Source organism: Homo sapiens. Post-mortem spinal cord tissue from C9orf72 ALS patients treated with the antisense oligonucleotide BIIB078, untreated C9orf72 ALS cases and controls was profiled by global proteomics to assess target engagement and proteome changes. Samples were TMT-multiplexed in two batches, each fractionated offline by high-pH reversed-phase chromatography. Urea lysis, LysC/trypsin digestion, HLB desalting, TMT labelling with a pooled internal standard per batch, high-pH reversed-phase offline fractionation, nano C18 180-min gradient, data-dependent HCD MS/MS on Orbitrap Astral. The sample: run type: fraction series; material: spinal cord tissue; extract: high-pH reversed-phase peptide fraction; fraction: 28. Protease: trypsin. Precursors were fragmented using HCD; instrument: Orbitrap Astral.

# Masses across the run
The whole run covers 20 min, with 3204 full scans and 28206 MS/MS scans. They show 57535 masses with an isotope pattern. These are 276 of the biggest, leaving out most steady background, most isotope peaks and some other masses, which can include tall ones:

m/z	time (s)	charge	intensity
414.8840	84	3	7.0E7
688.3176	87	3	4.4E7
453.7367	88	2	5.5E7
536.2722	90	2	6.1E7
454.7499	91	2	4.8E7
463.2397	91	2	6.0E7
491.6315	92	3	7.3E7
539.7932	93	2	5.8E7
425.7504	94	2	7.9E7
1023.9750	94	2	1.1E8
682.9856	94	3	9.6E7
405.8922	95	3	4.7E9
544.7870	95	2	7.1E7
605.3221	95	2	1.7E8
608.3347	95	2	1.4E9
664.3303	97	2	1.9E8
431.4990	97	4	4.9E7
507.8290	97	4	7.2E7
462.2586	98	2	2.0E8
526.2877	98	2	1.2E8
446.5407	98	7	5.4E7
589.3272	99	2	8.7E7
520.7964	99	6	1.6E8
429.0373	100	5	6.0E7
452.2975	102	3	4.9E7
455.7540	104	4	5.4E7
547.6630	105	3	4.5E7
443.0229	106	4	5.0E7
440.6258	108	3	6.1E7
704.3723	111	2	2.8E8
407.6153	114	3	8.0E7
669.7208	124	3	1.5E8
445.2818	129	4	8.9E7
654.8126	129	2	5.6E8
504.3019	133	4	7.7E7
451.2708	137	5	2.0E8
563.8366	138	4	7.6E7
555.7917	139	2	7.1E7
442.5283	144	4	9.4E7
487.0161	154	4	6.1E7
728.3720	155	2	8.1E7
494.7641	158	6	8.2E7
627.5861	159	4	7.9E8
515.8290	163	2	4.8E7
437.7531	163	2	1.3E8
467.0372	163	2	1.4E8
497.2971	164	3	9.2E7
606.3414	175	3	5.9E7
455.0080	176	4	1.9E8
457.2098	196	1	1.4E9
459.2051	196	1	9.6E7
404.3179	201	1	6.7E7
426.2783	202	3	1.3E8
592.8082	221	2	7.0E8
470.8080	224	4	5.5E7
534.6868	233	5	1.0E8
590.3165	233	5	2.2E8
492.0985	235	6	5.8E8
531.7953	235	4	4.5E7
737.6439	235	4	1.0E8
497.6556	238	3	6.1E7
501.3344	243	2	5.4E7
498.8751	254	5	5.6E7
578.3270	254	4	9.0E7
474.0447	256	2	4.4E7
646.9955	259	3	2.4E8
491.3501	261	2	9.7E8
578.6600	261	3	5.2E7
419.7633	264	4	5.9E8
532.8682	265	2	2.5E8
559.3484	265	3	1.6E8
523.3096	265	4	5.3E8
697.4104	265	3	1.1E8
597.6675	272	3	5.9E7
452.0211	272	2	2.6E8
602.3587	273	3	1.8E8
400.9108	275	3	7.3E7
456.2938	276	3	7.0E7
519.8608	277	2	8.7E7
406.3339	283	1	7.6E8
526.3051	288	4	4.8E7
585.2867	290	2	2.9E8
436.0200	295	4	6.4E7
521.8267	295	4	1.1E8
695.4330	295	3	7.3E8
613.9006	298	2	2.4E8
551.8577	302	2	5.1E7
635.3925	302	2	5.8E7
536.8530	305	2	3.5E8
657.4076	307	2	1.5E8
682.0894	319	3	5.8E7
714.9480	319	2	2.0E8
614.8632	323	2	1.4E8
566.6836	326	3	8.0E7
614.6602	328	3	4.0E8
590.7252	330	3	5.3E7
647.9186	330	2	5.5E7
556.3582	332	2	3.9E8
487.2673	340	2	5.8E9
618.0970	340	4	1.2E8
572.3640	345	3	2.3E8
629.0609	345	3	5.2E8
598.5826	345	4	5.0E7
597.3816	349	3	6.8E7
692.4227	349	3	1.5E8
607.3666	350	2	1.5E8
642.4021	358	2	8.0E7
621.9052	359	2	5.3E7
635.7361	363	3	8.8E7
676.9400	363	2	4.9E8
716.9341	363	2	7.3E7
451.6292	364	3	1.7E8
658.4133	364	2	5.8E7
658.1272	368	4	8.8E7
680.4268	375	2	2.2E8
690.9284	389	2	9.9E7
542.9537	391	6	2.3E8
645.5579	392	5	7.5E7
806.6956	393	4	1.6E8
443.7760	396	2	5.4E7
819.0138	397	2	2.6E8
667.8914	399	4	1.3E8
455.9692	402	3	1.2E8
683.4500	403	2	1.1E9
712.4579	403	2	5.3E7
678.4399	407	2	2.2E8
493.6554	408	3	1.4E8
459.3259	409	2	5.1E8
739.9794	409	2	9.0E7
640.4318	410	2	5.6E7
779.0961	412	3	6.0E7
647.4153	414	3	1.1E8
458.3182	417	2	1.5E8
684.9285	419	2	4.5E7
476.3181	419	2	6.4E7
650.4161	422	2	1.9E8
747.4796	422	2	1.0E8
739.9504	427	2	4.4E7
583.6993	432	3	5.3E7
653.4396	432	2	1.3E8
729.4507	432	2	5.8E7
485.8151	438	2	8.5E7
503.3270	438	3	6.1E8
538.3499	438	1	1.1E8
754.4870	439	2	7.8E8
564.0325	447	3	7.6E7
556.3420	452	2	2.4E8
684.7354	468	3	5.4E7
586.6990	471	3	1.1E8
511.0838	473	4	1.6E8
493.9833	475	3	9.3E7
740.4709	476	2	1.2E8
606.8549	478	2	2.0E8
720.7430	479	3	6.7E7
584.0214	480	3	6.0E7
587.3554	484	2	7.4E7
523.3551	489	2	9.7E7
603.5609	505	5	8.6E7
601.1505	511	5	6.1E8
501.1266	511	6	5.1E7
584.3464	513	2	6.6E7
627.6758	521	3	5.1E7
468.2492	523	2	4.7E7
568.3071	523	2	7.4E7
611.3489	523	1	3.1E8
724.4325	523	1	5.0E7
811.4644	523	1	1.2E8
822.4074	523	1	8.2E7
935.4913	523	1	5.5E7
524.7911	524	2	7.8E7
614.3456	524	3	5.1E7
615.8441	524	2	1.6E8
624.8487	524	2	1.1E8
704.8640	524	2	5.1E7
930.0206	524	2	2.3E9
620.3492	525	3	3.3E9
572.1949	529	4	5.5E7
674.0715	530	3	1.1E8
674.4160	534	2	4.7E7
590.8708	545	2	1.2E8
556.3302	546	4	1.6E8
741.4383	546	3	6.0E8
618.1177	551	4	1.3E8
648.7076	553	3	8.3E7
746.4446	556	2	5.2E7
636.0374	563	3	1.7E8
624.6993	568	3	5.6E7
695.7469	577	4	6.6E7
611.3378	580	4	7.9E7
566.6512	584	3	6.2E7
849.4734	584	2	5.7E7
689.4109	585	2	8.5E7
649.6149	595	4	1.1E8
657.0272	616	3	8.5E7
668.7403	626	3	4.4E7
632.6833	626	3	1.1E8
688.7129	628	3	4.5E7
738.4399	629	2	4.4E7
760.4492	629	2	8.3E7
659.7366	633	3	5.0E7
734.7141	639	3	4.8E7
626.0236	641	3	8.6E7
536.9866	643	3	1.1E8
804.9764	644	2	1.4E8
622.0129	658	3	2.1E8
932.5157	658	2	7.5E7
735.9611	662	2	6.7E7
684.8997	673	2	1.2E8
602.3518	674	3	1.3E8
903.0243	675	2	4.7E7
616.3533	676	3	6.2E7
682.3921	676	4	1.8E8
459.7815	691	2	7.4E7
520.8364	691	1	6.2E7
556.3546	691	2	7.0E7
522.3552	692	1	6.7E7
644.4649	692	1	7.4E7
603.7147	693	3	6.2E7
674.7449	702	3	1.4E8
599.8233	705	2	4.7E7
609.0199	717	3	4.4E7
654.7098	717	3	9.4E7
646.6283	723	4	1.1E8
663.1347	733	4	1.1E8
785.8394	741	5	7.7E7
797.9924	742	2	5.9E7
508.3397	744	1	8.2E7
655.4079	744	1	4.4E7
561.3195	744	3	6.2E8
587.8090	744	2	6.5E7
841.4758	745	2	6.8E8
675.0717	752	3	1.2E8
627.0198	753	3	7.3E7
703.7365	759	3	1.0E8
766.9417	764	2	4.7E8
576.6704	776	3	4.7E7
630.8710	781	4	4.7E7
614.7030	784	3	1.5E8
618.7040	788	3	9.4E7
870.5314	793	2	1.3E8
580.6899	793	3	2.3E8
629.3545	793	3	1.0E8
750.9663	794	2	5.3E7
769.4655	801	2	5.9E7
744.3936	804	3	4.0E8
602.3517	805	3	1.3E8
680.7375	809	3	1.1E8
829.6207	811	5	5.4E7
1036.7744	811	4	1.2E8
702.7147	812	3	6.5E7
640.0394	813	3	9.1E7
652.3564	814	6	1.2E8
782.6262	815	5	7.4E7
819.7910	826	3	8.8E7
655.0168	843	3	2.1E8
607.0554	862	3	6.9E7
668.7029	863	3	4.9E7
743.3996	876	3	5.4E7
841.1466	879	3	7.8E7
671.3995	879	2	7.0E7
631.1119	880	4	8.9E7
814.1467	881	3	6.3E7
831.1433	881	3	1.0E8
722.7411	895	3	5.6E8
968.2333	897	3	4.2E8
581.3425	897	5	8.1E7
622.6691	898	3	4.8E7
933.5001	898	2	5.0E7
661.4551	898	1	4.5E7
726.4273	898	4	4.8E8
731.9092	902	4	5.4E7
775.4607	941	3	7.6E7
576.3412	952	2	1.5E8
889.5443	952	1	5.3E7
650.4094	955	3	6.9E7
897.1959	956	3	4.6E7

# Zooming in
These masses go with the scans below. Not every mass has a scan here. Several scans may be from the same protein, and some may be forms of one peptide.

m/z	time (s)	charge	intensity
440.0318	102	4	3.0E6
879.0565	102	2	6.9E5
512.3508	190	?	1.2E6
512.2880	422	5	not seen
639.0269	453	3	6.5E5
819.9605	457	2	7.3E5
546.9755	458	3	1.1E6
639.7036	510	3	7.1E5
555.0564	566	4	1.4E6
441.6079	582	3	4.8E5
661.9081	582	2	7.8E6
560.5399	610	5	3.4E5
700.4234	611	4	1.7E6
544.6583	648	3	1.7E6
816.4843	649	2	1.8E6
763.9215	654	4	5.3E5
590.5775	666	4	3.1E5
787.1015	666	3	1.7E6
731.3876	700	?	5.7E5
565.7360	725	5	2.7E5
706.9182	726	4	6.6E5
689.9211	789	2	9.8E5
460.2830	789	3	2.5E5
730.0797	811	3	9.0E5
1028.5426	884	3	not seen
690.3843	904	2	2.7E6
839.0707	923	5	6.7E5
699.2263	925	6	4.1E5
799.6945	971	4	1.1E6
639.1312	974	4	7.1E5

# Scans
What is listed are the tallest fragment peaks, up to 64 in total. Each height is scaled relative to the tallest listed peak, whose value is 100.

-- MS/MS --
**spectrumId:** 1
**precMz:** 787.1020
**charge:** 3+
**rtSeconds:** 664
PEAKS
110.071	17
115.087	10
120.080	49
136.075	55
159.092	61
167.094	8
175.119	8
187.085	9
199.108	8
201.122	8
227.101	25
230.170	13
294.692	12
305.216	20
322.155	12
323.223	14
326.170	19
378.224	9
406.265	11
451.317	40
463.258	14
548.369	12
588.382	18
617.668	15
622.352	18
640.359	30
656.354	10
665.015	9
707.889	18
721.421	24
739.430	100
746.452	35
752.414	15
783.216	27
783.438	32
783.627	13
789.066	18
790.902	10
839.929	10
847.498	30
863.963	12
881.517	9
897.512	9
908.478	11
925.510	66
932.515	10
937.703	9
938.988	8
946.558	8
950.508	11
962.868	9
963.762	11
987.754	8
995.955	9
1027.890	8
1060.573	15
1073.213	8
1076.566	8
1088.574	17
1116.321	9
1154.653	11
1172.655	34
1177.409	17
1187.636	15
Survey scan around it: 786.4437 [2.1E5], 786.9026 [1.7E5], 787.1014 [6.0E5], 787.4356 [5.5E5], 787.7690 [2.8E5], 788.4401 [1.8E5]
Putative IDs:
* (tmtpro)-TFSVWYVPEVTGTHK(tmtpro)	high, 99%
Labelled peaks:
110.071 → H immonium
120.080 → F immonium
136.075 → Y immonium
159.092 → W immonium
199.108 → int PE-CO
201.122 → int VT
227.101 → int PE
294.692 → y2++
305.216 → cleaved tag
326.170 → int VPE
406.265 → b1
451.317 → y1
588.382 → y2
622.352 → b3-H2O
640.359 → b3
721.421 → b4-H2O
739.430 → b4
746.452 → y4
847.498 → y5
897.512 → a5
925.510 → b5
946.558 → y6
1060.573 → a6
1088.574 → b6
1154.653 → y8-H2O
1172.655 → y8
1187.636 → b7

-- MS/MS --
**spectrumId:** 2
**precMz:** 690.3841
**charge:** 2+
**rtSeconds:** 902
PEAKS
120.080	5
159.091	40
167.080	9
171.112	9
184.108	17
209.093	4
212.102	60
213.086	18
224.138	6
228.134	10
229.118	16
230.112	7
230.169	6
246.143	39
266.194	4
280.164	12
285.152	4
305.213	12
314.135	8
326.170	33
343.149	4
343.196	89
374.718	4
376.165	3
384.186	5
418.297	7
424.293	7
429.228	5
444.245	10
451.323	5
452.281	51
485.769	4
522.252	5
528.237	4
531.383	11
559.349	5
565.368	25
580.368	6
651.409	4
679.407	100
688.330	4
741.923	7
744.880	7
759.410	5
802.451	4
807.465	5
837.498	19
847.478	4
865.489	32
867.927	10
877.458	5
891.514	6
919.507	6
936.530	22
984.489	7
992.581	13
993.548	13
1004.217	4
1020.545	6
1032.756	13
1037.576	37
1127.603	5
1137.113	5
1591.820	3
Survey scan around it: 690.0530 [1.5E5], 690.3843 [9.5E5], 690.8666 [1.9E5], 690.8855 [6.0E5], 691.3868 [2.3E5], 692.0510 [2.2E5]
Putative IDs:
* (tmtpro)-FLNWATPNL	high, 99%
Labelled peaks:
120.080 → F immonium
159.091 → W immonium
184.108 → int PN-CO
212.102 → int PN
228.134 → y2-H2O
229.118 → y2-NH3
246.143 → y2
305.213 → cleaved tag
326.170 → y3-NH3
343.196 → y3
384.186 → int ATPN
424.293 → a1
444.245 → y4
452.281 → b1
565.368 → b2
651.409 → a3
679.407 → b3
837.498 → a4
847.478 → b4-H2O
865.489 → b4
919.507 → b5-NH3
936.530 → b5
1020.545 → b6-NH3
1037.576 → b6

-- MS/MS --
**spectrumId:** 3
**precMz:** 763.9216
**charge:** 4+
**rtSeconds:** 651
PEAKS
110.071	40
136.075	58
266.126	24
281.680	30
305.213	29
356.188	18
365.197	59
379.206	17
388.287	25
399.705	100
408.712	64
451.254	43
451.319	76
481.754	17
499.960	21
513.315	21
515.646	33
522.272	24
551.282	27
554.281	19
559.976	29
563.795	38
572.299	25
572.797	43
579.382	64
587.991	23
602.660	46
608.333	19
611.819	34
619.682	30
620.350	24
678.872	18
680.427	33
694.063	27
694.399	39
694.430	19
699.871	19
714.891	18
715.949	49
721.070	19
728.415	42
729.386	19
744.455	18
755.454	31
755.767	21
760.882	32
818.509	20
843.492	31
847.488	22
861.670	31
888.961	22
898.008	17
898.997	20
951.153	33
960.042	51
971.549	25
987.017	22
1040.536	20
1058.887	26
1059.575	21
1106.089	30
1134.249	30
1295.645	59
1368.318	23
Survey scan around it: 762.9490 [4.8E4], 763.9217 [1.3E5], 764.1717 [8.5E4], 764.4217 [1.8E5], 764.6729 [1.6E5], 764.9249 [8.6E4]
Putative IDs:
* (tmtpro)-AHTDSLNTLVALHQLYQYTQK(tmtpro)	high, 99%
Labelled peaks:
110.071 → H immonium
136.075 → Y immonium
266.126 → int HQ
281.680 → y2-NH3++
305.213 → cleaved tag
356.188 → b4-H2O++
365.197 → b4++
379.206 → int LHQ
399.705 → b5-H2O++
408.712 → b5++
451.319 → y1
513.315 → b2
522.272 → b7++
559.976 → b13+++
563.795 → b8-H2O++
572.797 → b8++
579.382 → y2
602.660 → b14+++
678.872 → b10++
680.427 → y3
729.386 → b4
843.492 → y4
960.042 → b15++
971.549 → y5

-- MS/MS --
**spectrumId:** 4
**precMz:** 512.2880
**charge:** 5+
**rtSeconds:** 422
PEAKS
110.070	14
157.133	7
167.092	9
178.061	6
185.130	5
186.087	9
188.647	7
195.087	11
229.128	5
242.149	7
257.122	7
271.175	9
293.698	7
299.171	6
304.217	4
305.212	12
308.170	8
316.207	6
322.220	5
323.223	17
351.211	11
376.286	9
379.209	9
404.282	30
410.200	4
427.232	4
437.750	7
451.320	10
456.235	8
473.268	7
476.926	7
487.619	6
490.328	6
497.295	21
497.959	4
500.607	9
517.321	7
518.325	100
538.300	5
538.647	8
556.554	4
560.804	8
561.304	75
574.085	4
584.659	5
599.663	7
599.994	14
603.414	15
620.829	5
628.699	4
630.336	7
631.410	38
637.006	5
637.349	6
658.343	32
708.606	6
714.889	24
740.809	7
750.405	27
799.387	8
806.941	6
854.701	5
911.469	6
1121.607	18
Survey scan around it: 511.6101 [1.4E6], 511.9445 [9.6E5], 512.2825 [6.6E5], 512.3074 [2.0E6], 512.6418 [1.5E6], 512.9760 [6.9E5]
Putative IDs: unassigned

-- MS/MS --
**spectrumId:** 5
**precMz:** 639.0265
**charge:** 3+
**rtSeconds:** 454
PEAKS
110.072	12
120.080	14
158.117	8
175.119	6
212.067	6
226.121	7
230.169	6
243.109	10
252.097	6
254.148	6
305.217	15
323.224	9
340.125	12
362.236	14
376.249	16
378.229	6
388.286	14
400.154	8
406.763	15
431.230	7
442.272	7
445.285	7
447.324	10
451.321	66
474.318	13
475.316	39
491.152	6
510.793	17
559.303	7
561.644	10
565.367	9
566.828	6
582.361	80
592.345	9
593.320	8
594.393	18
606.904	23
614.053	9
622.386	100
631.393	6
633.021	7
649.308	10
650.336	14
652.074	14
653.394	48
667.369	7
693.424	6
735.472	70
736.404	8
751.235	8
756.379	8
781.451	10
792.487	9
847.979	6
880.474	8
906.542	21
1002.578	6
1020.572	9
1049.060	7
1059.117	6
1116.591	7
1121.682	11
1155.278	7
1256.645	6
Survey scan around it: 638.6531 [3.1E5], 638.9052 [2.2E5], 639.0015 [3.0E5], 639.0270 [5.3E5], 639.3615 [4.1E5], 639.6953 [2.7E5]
Putative IDs:
* (tmtpro)-GIFLGNNNQAMK(tmtpro)	high, 99%
Labelled peaks:
120.080 → F immonium
243.109 → int NQ
362.236 → b1
400.154 → int GNNN
447.324 → a2
451.321 → y1
475.316 → b2
582.361 → y2
594.393 → a3
622.386 → b3
633.021 → parent-H2O+++
653.394 → y3
735.472 → b4
781.451 → y4
792.487 → b5
906.542 → b6
1002.578 → b7-H2O
1020.572 → b7
1116.591 → b8-H2O

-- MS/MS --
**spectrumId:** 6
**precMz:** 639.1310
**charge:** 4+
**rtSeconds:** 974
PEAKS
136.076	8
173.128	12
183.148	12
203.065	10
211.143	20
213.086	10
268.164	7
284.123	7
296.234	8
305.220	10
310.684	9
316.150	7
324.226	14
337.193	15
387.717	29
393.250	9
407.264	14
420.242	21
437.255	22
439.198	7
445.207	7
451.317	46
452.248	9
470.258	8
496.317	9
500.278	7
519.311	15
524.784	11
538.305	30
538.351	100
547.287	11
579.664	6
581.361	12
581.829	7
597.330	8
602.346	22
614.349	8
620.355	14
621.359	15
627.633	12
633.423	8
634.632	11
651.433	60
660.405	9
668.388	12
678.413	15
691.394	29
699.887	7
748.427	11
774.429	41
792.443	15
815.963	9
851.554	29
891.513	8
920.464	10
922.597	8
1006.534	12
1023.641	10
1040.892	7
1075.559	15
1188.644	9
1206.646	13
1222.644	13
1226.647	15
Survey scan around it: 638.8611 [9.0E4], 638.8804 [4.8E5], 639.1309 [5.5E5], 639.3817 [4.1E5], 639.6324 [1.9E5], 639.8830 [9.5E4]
Putative IDs:
* (tmtpro)-DVTATVDSLPLITASILSK(tmtpro) with an M+1 precursor	high, 99%
Labelled peaks:
183.148 → int LP-CO
203.065 → int DS
211.143 → int LP
316.150 → int TVD
324.226 → int LPL
420.242 → b1
451.317 → y1
519.311 → b2
538.351 → y2
602.346 → b3-H2O
620.355 → b3
621.359 → b3 13C
633.423 → y3-H2O
634.632 → parent-NH3++++
651.433 → y3
691.394 → b4
774.429 → b5-H2O
792.443 → b5
851.554 → y5
891.513 → b6
922.597 → y6
1006.534 → b7
1023.641 → y7
1075.559 → b8-H2O
1188.644 → b9-H2O
1206.646 → b9

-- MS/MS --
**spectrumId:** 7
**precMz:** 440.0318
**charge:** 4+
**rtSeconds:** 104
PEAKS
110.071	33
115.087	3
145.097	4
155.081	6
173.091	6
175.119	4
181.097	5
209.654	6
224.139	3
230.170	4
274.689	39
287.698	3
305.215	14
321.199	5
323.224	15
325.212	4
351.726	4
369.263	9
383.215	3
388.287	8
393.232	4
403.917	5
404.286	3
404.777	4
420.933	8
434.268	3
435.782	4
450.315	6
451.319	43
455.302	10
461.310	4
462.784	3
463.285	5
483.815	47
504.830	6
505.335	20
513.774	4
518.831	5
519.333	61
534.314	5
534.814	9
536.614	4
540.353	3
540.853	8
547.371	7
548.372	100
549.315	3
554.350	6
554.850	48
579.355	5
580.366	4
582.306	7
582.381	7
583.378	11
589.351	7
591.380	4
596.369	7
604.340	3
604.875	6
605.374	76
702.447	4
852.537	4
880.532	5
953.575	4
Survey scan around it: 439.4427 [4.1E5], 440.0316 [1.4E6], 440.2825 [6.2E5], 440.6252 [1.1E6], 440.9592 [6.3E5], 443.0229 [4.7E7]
Putative IDs:
* (tmtpro)-K(tmtpro)ATGAATPK(tmtpro)	high, 99%
Labelled peaks:
145.097 → int AT-CO
155.081 → int AT-H2O
173.091 → int AT
274.689 → y2++
305.215 → cleaved tag
325.212 → y3++
351.726 → y4-H2O++
369.263 → b1++
404.777 → b2++
435.782 → parent-NH3++++
451.319 → y1
455.302 → b3++
483.815 → b4++
519.333 → b5++
548.372 → y2
554.850 → b6++
596.369 → b7-H2O++
605.374 → b7++
702.447 → y4-H2O

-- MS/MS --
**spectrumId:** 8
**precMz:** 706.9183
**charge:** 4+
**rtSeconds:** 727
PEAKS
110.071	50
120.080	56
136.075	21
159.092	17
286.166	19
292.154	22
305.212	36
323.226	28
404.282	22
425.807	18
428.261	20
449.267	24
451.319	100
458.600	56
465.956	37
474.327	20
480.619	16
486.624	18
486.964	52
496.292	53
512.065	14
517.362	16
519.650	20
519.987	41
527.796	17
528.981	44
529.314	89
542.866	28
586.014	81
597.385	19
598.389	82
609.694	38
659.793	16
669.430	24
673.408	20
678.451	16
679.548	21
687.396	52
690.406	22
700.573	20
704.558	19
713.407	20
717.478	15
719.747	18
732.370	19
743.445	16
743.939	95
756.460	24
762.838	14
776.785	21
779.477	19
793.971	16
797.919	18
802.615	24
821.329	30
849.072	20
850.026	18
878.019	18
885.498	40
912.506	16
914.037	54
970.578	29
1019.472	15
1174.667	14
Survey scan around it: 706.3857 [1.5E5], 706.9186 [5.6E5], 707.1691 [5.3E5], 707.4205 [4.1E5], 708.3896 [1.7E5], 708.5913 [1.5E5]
Putative IDs:
* (tmtpro)-K(tmtpro)IPHEC(cam)LVIGALESAFK(tmtpro)	high, 99%
Labelled peaks:
110.071 → H immonium
120.080 → F immonium
305.212 → cleaved tag
425.807 → b2++
451.319 → y1
458.600 → b6+++
474.327 → b3++
496.292 → b7+++
529.314 → b8+++
542.866 → b4++
586.014 → b10+++
598.389 → y2
609.694 → b11+++
669.430 → y3
687.396 → b6++
690.406 → b13+++
743.939 → b7++
756.460 → y4
850.026 → b9++
885.498 → y5
914.037 → b11++
970.578 → b12++

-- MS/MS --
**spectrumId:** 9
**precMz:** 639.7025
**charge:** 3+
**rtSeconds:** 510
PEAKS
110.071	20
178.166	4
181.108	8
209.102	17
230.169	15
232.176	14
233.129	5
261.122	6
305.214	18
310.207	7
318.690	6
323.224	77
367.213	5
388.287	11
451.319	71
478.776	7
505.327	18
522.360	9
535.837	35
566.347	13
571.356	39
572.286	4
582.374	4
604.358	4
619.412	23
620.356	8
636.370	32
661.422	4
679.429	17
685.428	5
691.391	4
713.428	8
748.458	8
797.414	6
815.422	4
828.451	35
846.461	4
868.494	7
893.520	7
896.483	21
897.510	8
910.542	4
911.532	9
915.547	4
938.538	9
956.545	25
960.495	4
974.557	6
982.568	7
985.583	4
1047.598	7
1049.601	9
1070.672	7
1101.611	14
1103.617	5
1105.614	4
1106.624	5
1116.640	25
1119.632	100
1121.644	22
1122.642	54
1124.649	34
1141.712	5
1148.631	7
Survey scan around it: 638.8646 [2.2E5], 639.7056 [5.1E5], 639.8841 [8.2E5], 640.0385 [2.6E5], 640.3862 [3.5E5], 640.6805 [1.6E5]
Putative IDs:
* (tmtpro)-TVMPYISTTPAK(tmtpro)	high, 99%
Labelled peaks:
305.214 → cleaved tag
310.207 → y3++
451.319 → y1
505.327 → b2
522.360 → y2
619.412 → y3
636.370 → b3
868.494 → a5
896.483 → b5

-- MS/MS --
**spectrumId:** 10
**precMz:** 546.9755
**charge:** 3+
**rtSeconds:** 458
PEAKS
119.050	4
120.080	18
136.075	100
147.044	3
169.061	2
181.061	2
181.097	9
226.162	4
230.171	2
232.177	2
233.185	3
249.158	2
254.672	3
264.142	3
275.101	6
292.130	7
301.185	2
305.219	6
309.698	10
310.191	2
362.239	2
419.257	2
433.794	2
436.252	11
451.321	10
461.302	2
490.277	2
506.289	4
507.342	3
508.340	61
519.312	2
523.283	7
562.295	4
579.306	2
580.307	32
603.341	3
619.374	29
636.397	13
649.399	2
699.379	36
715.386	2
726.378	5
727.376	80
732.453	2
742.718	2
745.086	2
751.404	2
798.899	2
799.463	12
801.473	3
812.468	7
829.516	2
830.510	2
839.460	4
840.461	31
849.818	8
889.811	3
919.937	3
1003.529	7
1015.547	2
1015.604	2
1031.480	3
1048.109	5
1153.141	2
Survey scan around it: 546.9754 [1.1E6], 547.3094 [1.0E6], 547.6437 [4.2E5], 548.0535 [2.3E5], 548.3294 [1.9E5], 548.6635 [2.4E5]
Putative IDs:
* (tmtpro)-MSGFIYQGK(tmtpro)	high, 99%
Labelled peaks:
120.080 → F immonium
136.075 → Y immonium
226.162 → y1++
254.672 → y2++
292.130 → int YQ
310.191 → y3-NH3++
436.252 → b1
451.321 → y1
508.340 → y2
523.283 → b2
562.295 → b3-H2O
580.307 → b3
619.374 → y3-NH3
636.397 → y3
699.379 → a4
727.376 → b4
799.463 → y4
812.468 → a5
840.461 → b5
1003.529 → b6

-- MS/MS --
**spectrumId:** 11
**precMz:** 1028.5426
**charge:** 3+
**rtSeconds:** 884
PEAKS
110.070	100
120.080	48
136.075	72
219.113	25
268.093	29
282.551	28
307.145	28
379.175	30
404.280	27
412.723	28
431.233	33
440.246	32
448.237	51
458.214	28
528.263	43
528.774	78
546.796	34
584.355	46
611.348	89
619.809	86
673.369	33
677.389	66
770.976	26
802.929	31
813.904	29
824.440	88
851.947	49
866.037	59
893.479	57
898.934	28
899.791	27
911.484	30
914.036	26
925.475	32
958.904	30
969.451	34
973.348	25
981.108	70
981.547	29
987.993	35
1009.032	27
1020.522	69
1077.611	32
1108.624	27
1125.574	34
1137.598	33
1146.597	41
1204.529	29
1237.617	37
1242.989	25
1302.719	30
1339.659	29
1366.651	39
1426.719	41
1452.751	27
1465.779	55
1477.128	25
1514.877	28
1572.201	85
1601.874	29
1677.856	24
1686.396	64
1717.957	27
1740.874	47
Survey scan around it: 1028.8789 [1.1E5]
Putative IDs:
* (tmtpro)-TEAAFSYYEFLLHVQQQIC(cam)K(tmtpro)	fairly high, 90%
Labelled peaks:
110.070 → H immonium
120.080 → F immonium
136.075 → Y immonium
611.348 → y2
677.389 → b4
824.440 → b5
893.479 → b6-H2O
911.484 → b6
1108.624 → y6
1237.617 → b8
1339.659 → y19++
1366.651 → b9
1717.957 → y11

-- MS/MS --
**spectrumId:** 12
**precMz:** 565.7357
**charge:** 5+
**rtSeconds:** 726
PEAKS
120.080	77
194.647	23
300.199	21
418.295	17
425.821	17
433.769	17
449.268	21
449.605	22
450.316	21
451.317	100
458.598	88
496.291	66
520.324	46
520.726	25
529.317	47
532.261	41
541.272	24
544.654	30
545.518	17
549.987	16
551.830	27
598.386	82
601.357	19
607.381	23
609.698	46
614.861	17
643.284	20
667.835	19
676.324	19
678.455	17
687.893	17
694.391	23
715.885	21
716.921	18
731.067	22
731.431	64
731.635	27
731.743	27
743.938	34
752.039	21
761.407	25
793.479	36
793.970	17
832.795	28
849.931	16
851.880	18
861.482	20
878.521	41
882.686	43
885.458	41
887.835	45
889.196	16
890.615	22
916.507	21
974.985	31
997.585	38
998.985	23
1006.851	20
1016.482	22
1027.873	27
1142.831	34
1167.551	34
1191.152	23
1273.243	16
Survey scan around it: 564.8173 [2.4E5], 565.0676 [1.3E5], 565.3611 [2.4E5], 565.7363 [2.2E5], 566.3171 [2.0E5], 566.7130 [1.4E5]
Same neutral mass as scan 8, at another charge and at about the same time. The peaks in common include that scan's b6+++, b7++, b7+++, b8+++, b11+++, y1 and y2.
Putative IDs:
* (tmtpro)-K(tmtpro)IPHEC(cam)LVIGALESAFK(tmtpro)	fairly high, 95%
Labelled peaks:
120.080 → F immonium
451.317 → y1
458.598 → b6+++
496.291 → b7+++
529.317 → b8+++
598.386 → y2
607.381 → b5++
609.698 → b11+++
743.938 → b7++
793.479 → b8++
878.521 → b10++

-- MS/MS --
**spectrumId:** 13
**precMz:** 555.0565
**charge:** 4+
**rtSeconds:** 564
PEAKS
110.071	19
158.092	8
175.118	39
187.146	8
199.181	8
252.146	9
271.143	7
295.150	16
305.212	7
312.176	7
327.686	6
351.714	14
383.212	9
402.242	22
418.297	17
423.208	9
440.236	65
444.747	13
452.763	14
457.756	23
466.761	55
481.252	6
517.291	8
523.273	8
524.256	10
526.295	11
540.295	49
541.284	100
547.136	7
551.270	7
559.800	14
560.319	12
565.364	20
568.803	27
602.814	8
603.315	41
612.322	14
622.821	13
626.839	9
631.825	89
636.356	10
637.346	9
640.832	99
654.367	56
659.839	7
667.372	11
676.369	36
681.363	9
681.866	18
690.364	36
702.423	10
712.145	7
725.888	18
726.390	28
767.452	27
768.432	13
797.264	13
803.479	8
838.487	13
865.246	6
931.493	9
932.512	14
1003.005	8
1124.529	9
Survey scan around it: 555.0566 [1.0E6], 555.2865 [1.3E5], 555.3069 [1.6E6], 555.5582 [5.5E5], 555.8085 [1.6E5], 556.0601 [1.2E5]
Putative IDs:
* (tmtpro)-IFHTEFGSGVAILTGAHR	high, 99%
Labelled peaks:
110.071 → H immonium
158.092 → y1-NH3
175.118 → y1
271.143 → y5++
295.150 → y2-NH3
305.212 → cleaved tag
312.176 → y2
327.686 → y6++
351.714 → b3++
383.212 → y3
402.242 → b4++
418.297 → b1
423.208 → y4-NH3
440.236 → y4
457.756 → b5-H2O++
466.761 → b5++
523.273 → y5-H2O
524.256 → y5-NH3
540.295 → b6++
541.284 → y5
559.800 → b7-H2O++
565.364 → b2
568.803 → b7++
603.315 → b8-H2O++
612.322 → b8++
631.825 → b9-H2O++
636.356 → y6-H2O
637.346 → y6-NH3
640.832 → b9++
654.367 → y6
681.363 → b10-H2O++
690.364 → b10++
702.423 → b3
725.888 → b11++
726.390 → b11++ 13C
767.452 → y7
803.479 → b4
838.487 → y8
932.512 → b5

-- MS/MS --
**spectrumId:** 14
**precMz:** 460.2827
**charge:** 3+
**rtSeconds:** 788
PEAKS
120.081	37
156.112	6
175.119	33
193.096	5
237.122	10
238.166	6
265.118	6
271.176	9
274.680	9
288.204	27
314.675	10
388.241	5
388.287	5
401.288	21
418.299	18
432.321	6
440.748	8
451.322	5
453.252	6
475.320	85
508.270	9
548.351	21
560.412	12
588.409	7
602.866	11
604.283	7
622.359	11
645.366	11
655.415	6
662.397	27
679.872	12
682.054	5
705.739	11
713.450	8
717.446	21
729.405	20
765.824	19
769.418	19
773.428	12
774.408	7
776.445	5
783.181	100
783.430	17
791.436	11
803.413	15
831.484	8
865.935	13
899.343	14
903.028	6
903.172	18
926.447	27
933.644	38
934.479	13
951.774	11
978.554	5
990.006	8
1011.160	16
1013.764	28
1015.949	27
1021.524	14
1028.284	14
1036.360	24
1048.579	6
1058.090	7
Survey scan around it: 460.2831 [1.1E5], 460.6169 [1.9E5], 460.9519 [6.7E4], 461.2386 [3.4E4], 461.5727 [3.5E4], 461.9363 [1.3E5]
Putative IDs:
* (tmtpro)-IGLENFLLR	high, 99%
Labelled peaks:
120.081 → F immonium
175.119 → y1
271.176 → y2-NH3
274.680 → y4++
288.204 → y2
401.288 → y3
418.299 → b1
475.320 → b2
548.351 → y4
560.412 → a3
588.409 → b3
645.366 → y5-NH3
662.397 → y5
717.446 → b4
773.428 → y6-H2O
774.408 → y6-NH3
791.436 → y6
831.484 → b5
978.554 → b6

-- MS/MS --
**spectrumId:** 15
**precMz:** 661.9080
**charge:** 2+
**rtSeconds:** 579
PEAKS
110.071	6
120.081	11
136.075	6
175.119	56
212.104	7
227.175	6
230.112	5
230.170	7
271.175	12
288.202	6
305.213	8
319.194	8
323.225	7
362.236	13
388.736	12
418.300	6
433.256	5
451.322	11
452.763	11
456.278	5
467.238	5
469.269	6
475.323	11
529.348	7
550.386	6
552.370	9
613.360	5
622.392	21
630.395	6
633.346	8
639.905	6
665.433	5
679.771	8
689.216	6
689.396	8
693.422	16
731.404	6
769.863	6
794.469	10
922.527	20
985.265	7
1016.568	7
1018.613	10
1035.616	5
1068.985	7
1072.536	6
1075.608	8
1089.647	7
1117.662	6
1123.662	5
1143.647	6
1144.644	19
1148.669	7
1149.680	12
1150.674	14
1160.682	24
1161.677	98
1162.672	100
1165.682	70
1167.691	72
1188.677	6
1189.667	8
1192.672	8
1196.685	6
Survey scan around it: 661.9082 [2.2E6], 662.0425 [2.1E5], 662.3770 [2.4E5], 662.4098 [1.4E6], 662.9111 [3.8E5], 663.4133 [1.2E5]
Putative IDs:
* (tmtpro)-GLFATQLIR	high, 99%
Labelled peaks:
120.081 → F immonium
175.119 → y1
271.175 → y2-NH3
288.202 → y2
305.213 → cleaved tag
362.236 → b1
456.278 → int TQLI
475.323 → b2
529.348 → y4
613.360 → y5-NH3
622.392 → b3
630.395 → y5
665.433 → a4
693.422 → b4
794.469 → b5
922.527 → b6
1035.616 → b7

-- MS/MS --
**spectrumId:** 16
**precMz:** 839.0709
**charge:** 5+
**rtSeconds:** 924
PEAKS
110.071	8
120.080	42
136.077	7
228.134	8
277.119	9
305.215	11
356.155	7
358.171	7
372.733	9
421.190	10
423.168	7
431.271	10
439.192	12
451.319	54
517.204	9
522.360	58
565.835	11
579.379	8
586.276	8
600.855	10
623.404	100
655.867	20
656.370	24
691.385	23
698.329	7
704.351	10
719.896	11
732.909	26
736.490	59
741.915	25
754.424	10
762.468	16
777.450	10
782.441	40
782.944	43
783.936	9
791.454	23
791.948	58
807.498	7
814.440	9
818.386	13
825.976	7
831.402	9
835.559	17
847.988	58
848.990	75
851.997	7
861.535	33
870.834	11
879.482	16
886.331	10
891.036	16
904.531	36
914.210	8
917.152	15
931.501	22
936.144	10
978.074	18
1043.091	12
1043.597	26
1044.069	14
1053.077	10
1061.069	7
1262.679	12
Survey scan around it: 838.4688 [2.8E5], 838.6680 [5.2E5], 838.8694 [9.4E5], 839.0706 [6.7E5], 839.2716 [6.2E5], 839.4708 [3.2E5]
Putative IDs:
* (tmtpro)-GITSVVPSHQATVLLFEPSNGTLLAVMDGNVITAK(tmtpro) with an M+3 precursor	fairly high, 90%
Labelled peaks:
110.071 → H immonium
120.080 → F immonium
277.119 → int FE
305.215 → cleaved tag
356.155 → int PSNG
451.319 → y1
522.360 → y2
623.404 → y3
655.867 → b10++
656.370 → b10++ 13C
691.385 → b11++
732.909 → b12-H2O++
736.490 → y4
741.915 → b12++
762.468 → b5
782.441 → b13-H2O++
782.944 → b13-NH3++
791.454 → b13++
835.559 → y5
847.988 → b14++
861.535 → b6
904.531 → b15++
978.074 → b16++
1044.069 → y18-H2O++
1053.077 → y18++

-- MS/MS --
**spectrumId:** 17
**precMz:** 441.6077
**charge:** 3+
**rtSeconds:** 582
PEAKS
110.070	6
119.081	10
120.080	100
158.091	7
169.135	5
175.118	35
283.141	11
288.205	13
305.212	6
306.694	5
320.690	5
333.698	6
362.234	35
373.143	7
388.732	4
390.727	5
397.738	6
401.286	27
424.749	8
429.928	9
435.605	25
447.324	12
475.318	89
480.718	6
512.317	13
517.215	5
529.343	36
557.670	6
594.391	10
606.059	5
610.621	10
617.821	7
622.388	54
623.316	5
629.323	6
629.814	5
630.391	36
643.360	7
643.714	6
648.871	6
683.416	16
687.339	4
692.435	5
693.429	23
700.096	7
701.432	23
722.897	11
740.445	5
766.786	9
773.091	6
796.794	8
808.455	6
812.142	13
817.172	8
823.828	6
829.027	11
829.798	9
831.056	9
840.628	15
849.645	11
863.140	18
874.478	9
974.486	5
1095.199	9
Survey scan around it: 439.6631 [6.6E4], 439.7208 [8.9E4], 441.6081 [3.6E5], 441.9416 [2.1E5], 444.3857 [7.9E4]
Same neutral mass as scan 15, in a different charge state and at about the same time. The peaks in common include that scan's b1, b2, b3, b4, y1, y2, y4 and y5.
Putative IDs:
* (tmtpro)-GLFATQLIR	high, 99%
Labelled peaks:
120.080 → F immonium
158.091 → y1-NH3
175.118 → y1
288.205 → y2
305.212 → cleaved tag
306.694 → y5-H2O++
362.234 → b1
401.286 → y3
424.749 → y7++
435.605 → parent-H2O+++
447.324 → a2
475.318 → b2
512.317 → y4-NH3
529.343 → y4
594.391 → a3
622.388 → b3
630.391 → y5
683.416 → y6-H2O
693.429 → b4
701.432 → y6

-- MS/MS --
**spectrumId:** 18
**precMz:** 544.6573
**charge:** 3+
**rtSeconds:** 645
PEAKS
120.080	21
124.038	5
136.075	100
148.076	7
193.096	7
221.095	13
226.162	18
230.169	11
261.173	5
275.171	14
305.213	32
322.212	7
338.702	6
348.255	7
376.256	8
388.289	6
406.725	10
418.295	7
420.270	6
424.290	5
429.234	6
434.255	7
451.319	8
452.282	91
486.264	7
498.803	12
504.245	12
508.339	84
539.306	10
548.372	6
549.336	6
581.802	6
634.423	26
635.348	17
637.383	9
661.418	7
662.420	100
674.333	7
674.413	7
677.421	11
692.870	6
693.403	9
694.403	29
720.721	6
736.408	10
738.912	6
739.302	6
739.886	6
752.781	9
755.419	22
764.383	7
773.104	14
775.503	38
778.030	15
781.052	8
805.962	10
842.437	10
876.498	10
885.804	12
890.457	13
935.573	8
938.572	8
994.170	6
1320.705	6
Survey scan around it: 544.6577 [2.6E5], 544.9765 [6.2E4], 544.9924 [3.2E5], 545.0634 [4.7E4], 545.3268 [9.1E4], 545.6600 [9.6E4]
Putative IDs:
* (tmtpro)-FPLIYGEGK(tmtpro)	high, 99%
Labelled peaks:
120.080 → F immonium
136.075 → Y immonium
226.162 → y1++
305.213 → cleaved tag
338.702 → y4-H2O++
424.290 → a1
429.234 → y5++
451.319 → y1
452.282 → b1
508.339 → y2
549.336 → b2
634.423 → a3
637.383 → y3
662.420 → b3
694.403 → y4
775.503 → b4
938.572 → b5

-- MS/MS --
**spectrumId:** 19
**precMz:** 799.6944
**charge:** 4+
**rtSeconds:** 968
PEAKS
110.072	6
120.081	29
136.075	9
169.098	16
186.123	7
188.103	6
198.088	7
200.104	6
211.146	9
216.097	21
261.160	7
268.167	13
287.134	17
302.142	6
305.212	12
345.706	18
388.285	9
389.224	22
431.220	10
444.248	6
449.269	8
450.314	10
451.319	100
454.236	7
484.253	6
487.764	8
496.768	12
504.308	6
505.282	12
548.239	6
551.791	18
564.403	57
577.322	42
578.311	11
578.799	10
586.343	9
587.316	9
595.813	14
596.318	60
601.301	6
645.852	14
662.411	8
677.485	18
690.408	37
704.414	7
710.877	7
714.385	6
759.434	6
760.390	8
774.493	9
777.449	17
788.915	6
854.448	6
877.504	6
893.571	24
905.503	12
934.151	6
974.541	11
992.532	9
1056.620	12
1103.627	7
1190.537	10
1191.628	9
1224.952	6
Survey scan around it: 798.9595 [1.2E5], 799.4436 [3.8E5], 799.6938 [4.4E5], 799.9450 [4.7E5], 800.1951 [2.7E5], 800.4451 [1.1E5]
Putative IDs:
* (tmtpro)-GSGALSQSQAVFLSSFPAVYSELLK(tmtpro) with an M+1 precursor	high, 99%
Labelled peaks:
120.081 → F immonium
136.075 → Y immonium
169.098 → int PA
188.103 → int SQ-CO
198.088 → int SQ-H2O
200.104 → int QA
216.097 → int SQ
261.160 → int FL
268.167 → int PAV
287.134 → int SQA
305.212 → cleaved tag
449.269 → b2
451.319 → y1
564.403 → y2
577.322 → b4
662.411 → a5
677.485 → y3
690.408 → b5
759.434 → b6-H2O
777.449 → b6
877.504 → a7
893.571 → y5
905.503 → b7
992.532 → b8
1056.620 → y6
1191.628 → b10

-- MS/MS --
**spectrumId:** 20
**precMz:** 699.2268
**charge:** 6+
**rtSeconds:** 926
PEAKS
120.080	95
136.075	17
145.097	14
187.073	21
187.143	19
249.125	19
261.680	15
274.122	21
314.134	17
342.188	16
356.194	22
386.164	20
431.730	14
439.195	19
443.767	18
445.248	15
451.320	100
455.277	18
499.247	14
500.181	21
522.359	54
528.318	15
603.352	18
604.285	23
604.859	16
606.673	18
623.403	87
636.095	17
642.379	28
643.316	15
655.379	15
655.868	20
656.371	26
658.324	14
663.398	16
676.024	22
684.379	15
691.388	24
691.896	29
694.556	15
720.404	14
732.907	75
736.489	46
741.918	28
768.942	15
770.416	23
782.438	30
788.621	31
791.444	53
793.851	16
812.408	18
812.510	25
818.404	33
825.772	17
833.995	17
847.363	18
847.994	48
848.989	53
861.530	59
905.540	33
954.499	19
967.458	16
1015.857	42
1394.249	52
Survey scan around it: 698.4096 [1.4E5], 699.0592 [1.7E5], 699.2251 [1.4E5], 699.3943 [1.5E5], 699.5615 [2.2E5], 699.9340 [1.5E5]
Putative IDs:
* (tmtpro)-GITSVVPSHQATVLLFEPSNGTLLAVMDGNVITAK(tmtpro) with an M+2 precursor	fairly high, 85%
Labelled peaks:
120.080 → F immonium
261.680 → y2++
314.134 → int EPS
386.164 → int DGNV
451.320 → y1
522.359 → y2
623.403 → y3
655.868 → b10++
656.371 → b10++ 13C
663.398 → b4
691.388 → b11++
691.896 → b11++ 13C
732.907 → b12-H2O++
736.489 → y4
741.918 → b12++
782.438 → b13-H2O++
791.444 → b13++
847.994 → b14++
861.530 → b6

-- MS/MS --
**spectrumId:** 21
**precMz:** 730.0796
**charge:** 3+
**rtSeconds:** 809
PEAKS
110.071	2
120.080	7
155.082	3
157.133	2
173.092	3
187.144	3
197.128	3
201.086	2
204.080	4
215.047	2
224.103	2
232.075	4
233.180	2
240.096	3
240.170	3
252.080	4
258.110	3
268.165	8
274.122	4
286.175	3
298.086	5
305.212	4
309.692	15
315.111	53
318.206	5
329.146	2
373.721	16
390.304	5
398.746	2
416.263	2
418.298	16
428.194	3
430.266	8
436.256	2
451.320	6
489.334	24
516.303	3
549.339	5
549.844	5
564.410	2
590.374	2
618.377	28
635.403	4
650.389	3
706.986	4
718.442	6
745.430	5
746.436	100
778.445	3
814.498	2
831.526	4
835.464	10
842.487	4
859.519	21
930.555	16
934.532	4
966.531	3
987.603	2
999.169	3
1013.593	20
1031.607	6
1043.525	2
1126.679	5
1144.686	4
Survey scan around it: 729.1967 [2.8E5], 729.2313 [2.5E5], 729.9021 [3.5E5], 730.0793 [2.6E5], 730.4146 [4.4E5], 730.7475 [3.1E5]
Putative IDs:
* (tmtpro)-MLTQGVFDNLSNLK(tmtpro)	fairly high, 90%
Labelled peaks:
120.080 → F immonium
305.212 → cleaved tag
436.256 → b1
451.320 → y1
549.339 → b2
564.410 → y2
650.389 → b3
778.445 → b4
835.464 → b5
934.532 → b6

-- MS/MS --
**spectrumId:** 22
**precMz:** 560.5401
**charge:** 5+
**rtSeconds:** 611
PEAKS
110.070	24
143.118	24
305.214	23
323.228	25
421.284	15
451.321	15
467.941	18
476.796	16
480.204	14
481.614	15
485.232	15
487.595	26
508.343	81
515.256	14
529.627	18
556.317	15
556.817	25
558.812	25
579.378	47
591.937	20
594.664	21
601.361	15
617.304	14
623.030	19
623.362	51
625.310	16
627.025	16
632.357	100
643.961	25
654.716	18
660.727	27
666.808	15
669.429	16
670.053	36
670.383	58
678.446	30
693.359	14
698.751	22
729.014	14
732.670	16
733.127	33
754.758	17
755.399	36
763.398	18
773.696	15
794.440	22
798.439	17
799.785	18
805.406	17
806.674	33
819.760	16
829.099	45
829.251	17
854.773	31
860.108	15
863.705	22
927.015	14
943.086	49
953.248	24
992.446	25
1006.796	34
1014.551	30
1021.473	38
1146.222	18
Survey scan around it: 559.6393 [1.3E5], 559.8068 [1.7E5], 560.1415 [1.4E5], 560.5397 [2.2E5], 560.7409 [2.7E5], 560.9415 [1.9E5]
Putative IDs:
* (tmtpro)-QMELHPDK(tmtpro)PPILLVAGK(tmtpro)	high, 99%
Labelled peaks:
110.070 → H immonium
305.214 → cleaved tag
451.321 → y1
508.343 → y2
579.378 → y3
594.664 → b10+++
632.357 → b11+++
670.053 → b12+++
670.383 → b12+++ 13C
678.446 → y4
693.359 → b3
794.440 → b8++

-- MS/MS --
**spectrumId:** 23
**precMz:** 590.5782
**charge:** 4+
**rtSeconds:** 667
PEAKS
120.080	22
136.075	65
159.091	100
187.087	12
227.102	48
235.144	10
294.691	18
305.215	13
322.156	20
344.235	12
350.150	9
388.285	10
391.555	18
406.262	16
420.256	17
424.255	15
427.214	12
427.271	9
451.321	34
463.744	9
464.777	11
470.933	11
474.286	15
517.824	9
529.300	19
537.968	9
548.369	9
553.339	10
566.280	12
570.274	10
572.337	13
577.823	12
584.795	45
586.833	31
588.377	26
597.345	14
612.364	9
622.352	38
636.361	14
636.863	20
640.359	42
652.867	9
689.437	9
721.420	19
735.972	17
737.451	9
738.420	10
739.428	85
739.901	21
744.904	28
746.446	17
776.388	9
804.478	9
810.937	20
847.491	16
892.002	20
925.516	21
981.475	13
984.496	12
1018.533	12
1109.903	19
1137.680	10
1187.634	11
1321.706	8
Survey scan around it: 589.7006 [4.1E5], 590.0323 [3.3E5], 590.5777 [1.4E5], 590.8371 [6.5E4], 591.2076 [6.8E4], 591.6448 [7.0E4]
Same neutral mass as scan 1, in a different charge state and at about the same time. The peaks in common include scan 1's b4, b5, b7, y1, y2, y2++, y4 and y5.
Putative IDs:
* (tmtpro)-TFSVWYVPEVTGTHK(tmtpro)	high, 99%
Labelled peaks:
120.080 → F immonium
136.075 → Y immonium
159.091 → W immonium
227.102 → int PE
294.691 → y2++
305.215 → cleaved tag
322.156 → int WY-CO
350.150 → int WY
391.555 → y8+++
406.262 → b1
424.255 → y5++
427.214 → int PEVT
451.321 → y1
464.777 → y6-H2O++
529.300 → y7-H2O++
553.339 → b2
577.823 → y8-H2O++
586.833 → y8++
588.377 → y2
612.364 → a3
622.352 → b3-H2O
636.361 → y9++
636.863 → y9++ 13C
640.359 → b3
689.437 → y3
721.420 → b4-H2O
739.428 → b4
746.446 → y4
810.937 → y11++
847.491 → y5
925.516 → b5
1187.634 → b7

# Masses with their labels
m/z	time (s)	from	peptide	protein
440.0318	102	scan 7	(tmtpro)-K(tmtpro)ATGAATPK(tmtpro)	H1-4
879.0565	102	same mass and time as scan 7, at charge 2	(tmtpro)-K(tmtpro)ATGAATPK(tmtpro)	H1-4
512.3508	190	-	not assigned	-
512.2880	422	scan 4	not assigned	-
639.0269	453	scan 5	(tmtpro)-GIFLGNNNQAMK(tmtpro)	DOCK4
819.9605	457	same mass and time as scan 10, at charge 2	(tmtpro)-MSGFIYQGK(tmtpro)	ARHGEF7 (or a close relative)
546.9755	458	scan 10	(tmtpro)-MSGFIYQGK(tmtpro)	ARHGEF7 (or a close relative)
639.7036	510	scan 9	(tmtpro)-TVMPYISTTPAK(tmtpro)	ITGB1
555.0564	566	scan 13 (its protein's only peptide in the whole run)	(tmtpro)-IFHTEFGSGVAILTGAHR	VPS16 (rests on one peptide)
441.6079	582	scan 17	(tmtpro)-GLFATQLIR	SMYD5
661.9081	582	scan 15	(tmtpro)-GLFATQLIR	SMYD5
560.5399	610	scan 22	(tmtpro)-QMELHPDK(tmtpro)PPILLVAGK(tmtpro)	MYO6
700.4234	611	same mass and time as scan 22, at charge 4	(tmtpro)-QMELHPDK(tmtpro)PPILLVAGK(tmtpro)	MYO6
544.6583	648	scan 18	(tmtpro)-FPLIYGEGK(tmtpro)	PPM1H
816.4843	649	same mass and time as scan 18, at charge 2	(tmtpro)-FPLIYGEGK(tmtpro)	PPM1H
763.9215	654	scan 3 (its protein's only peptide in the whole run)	(tmtpro)-AHTDSLNTLVALHQLYQYTQK(tmtpro)	PLXNB2 (rests on one peptide)
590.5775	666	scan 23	(tmtpro)-TFSVWYVPEVTGTHK(tmtpro)	FLNA
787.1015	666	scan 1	(tmtpro)-TFSVWYVPEVTGTHK(tmtpro)	FLNA
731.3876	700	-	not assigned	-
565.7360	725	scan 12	(tmtpro)-K(tmtpro)IPHEC(cam)LVIGALESAFK(tmtpro)	PPM1H
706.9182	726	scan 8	(tmtpro)-K(tmtpro)IPHEC(cam)LVIGALESAFK(tmtpro)	PPM1H
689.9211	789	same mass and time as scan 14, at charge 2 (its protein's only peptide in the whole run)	(tmtpro)-IGLENFLLR	SNX4 (rests on one peptide)
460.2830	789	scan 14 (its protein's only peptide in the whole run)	(tmtpro)-IGLENFLLR	SNX4 (rests on one peptide)
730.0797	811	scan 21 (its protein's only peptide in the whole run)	(tmtpro)-MLTQGVFDNLSNLK(tmtpro)	FLRT2 (rests on one peptide)
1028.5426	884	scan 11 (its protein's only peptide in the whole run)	(tmtpro)-TEAAFSYYEFLLHVQQQIC(cam)K(tmtpro)	SEC24B (rests on one peptide)
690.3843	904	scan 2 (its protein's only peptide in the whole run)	(tmtpro)-FLNWATPNL	SLC25A20 (rests on one peptide)
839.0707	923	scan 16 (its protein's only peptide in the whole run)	(tmtpro)-GITSVVPSHQATVLLFEPSNGTLLAVMDGNVITAK(tmtpro) with an M+3 precursor	CRYM (rests on one peptide)
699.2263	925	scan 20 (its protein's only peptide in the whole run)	(tmtpro)-GITSVVPSHQATVLLFEPSNGTLLAVMDGNVITAK(tmtpro) with an M+2 precursor	CRYM (rests on one peptide)
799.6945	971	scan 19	(tmtpro)-GSGALSQSQAVFLSSFPAVYSELLK(tmtpro) with an M+1 precursor	DOCK4
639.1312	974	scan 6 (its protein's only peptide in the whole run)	(tmtpro)-DVTATVDSLPLITASILSK(tmtpro) with an M+1 precursor	TYMP (rests on one peptide)

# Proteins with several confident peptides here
- Scans 5 and 19: 2 peptides of Dedicator of cytokinesis protein 4 (DOCK4, Q8N1I0). These scans cover residues 550-561 and 752-776 of its 1966 residues.
- Scans 8, 12 and 18: 2 peptides of Protein phosphatase 1H (PPM1H, Q9ULR3). These scans cover residues 234-250 and 370-378 of its 514 residues.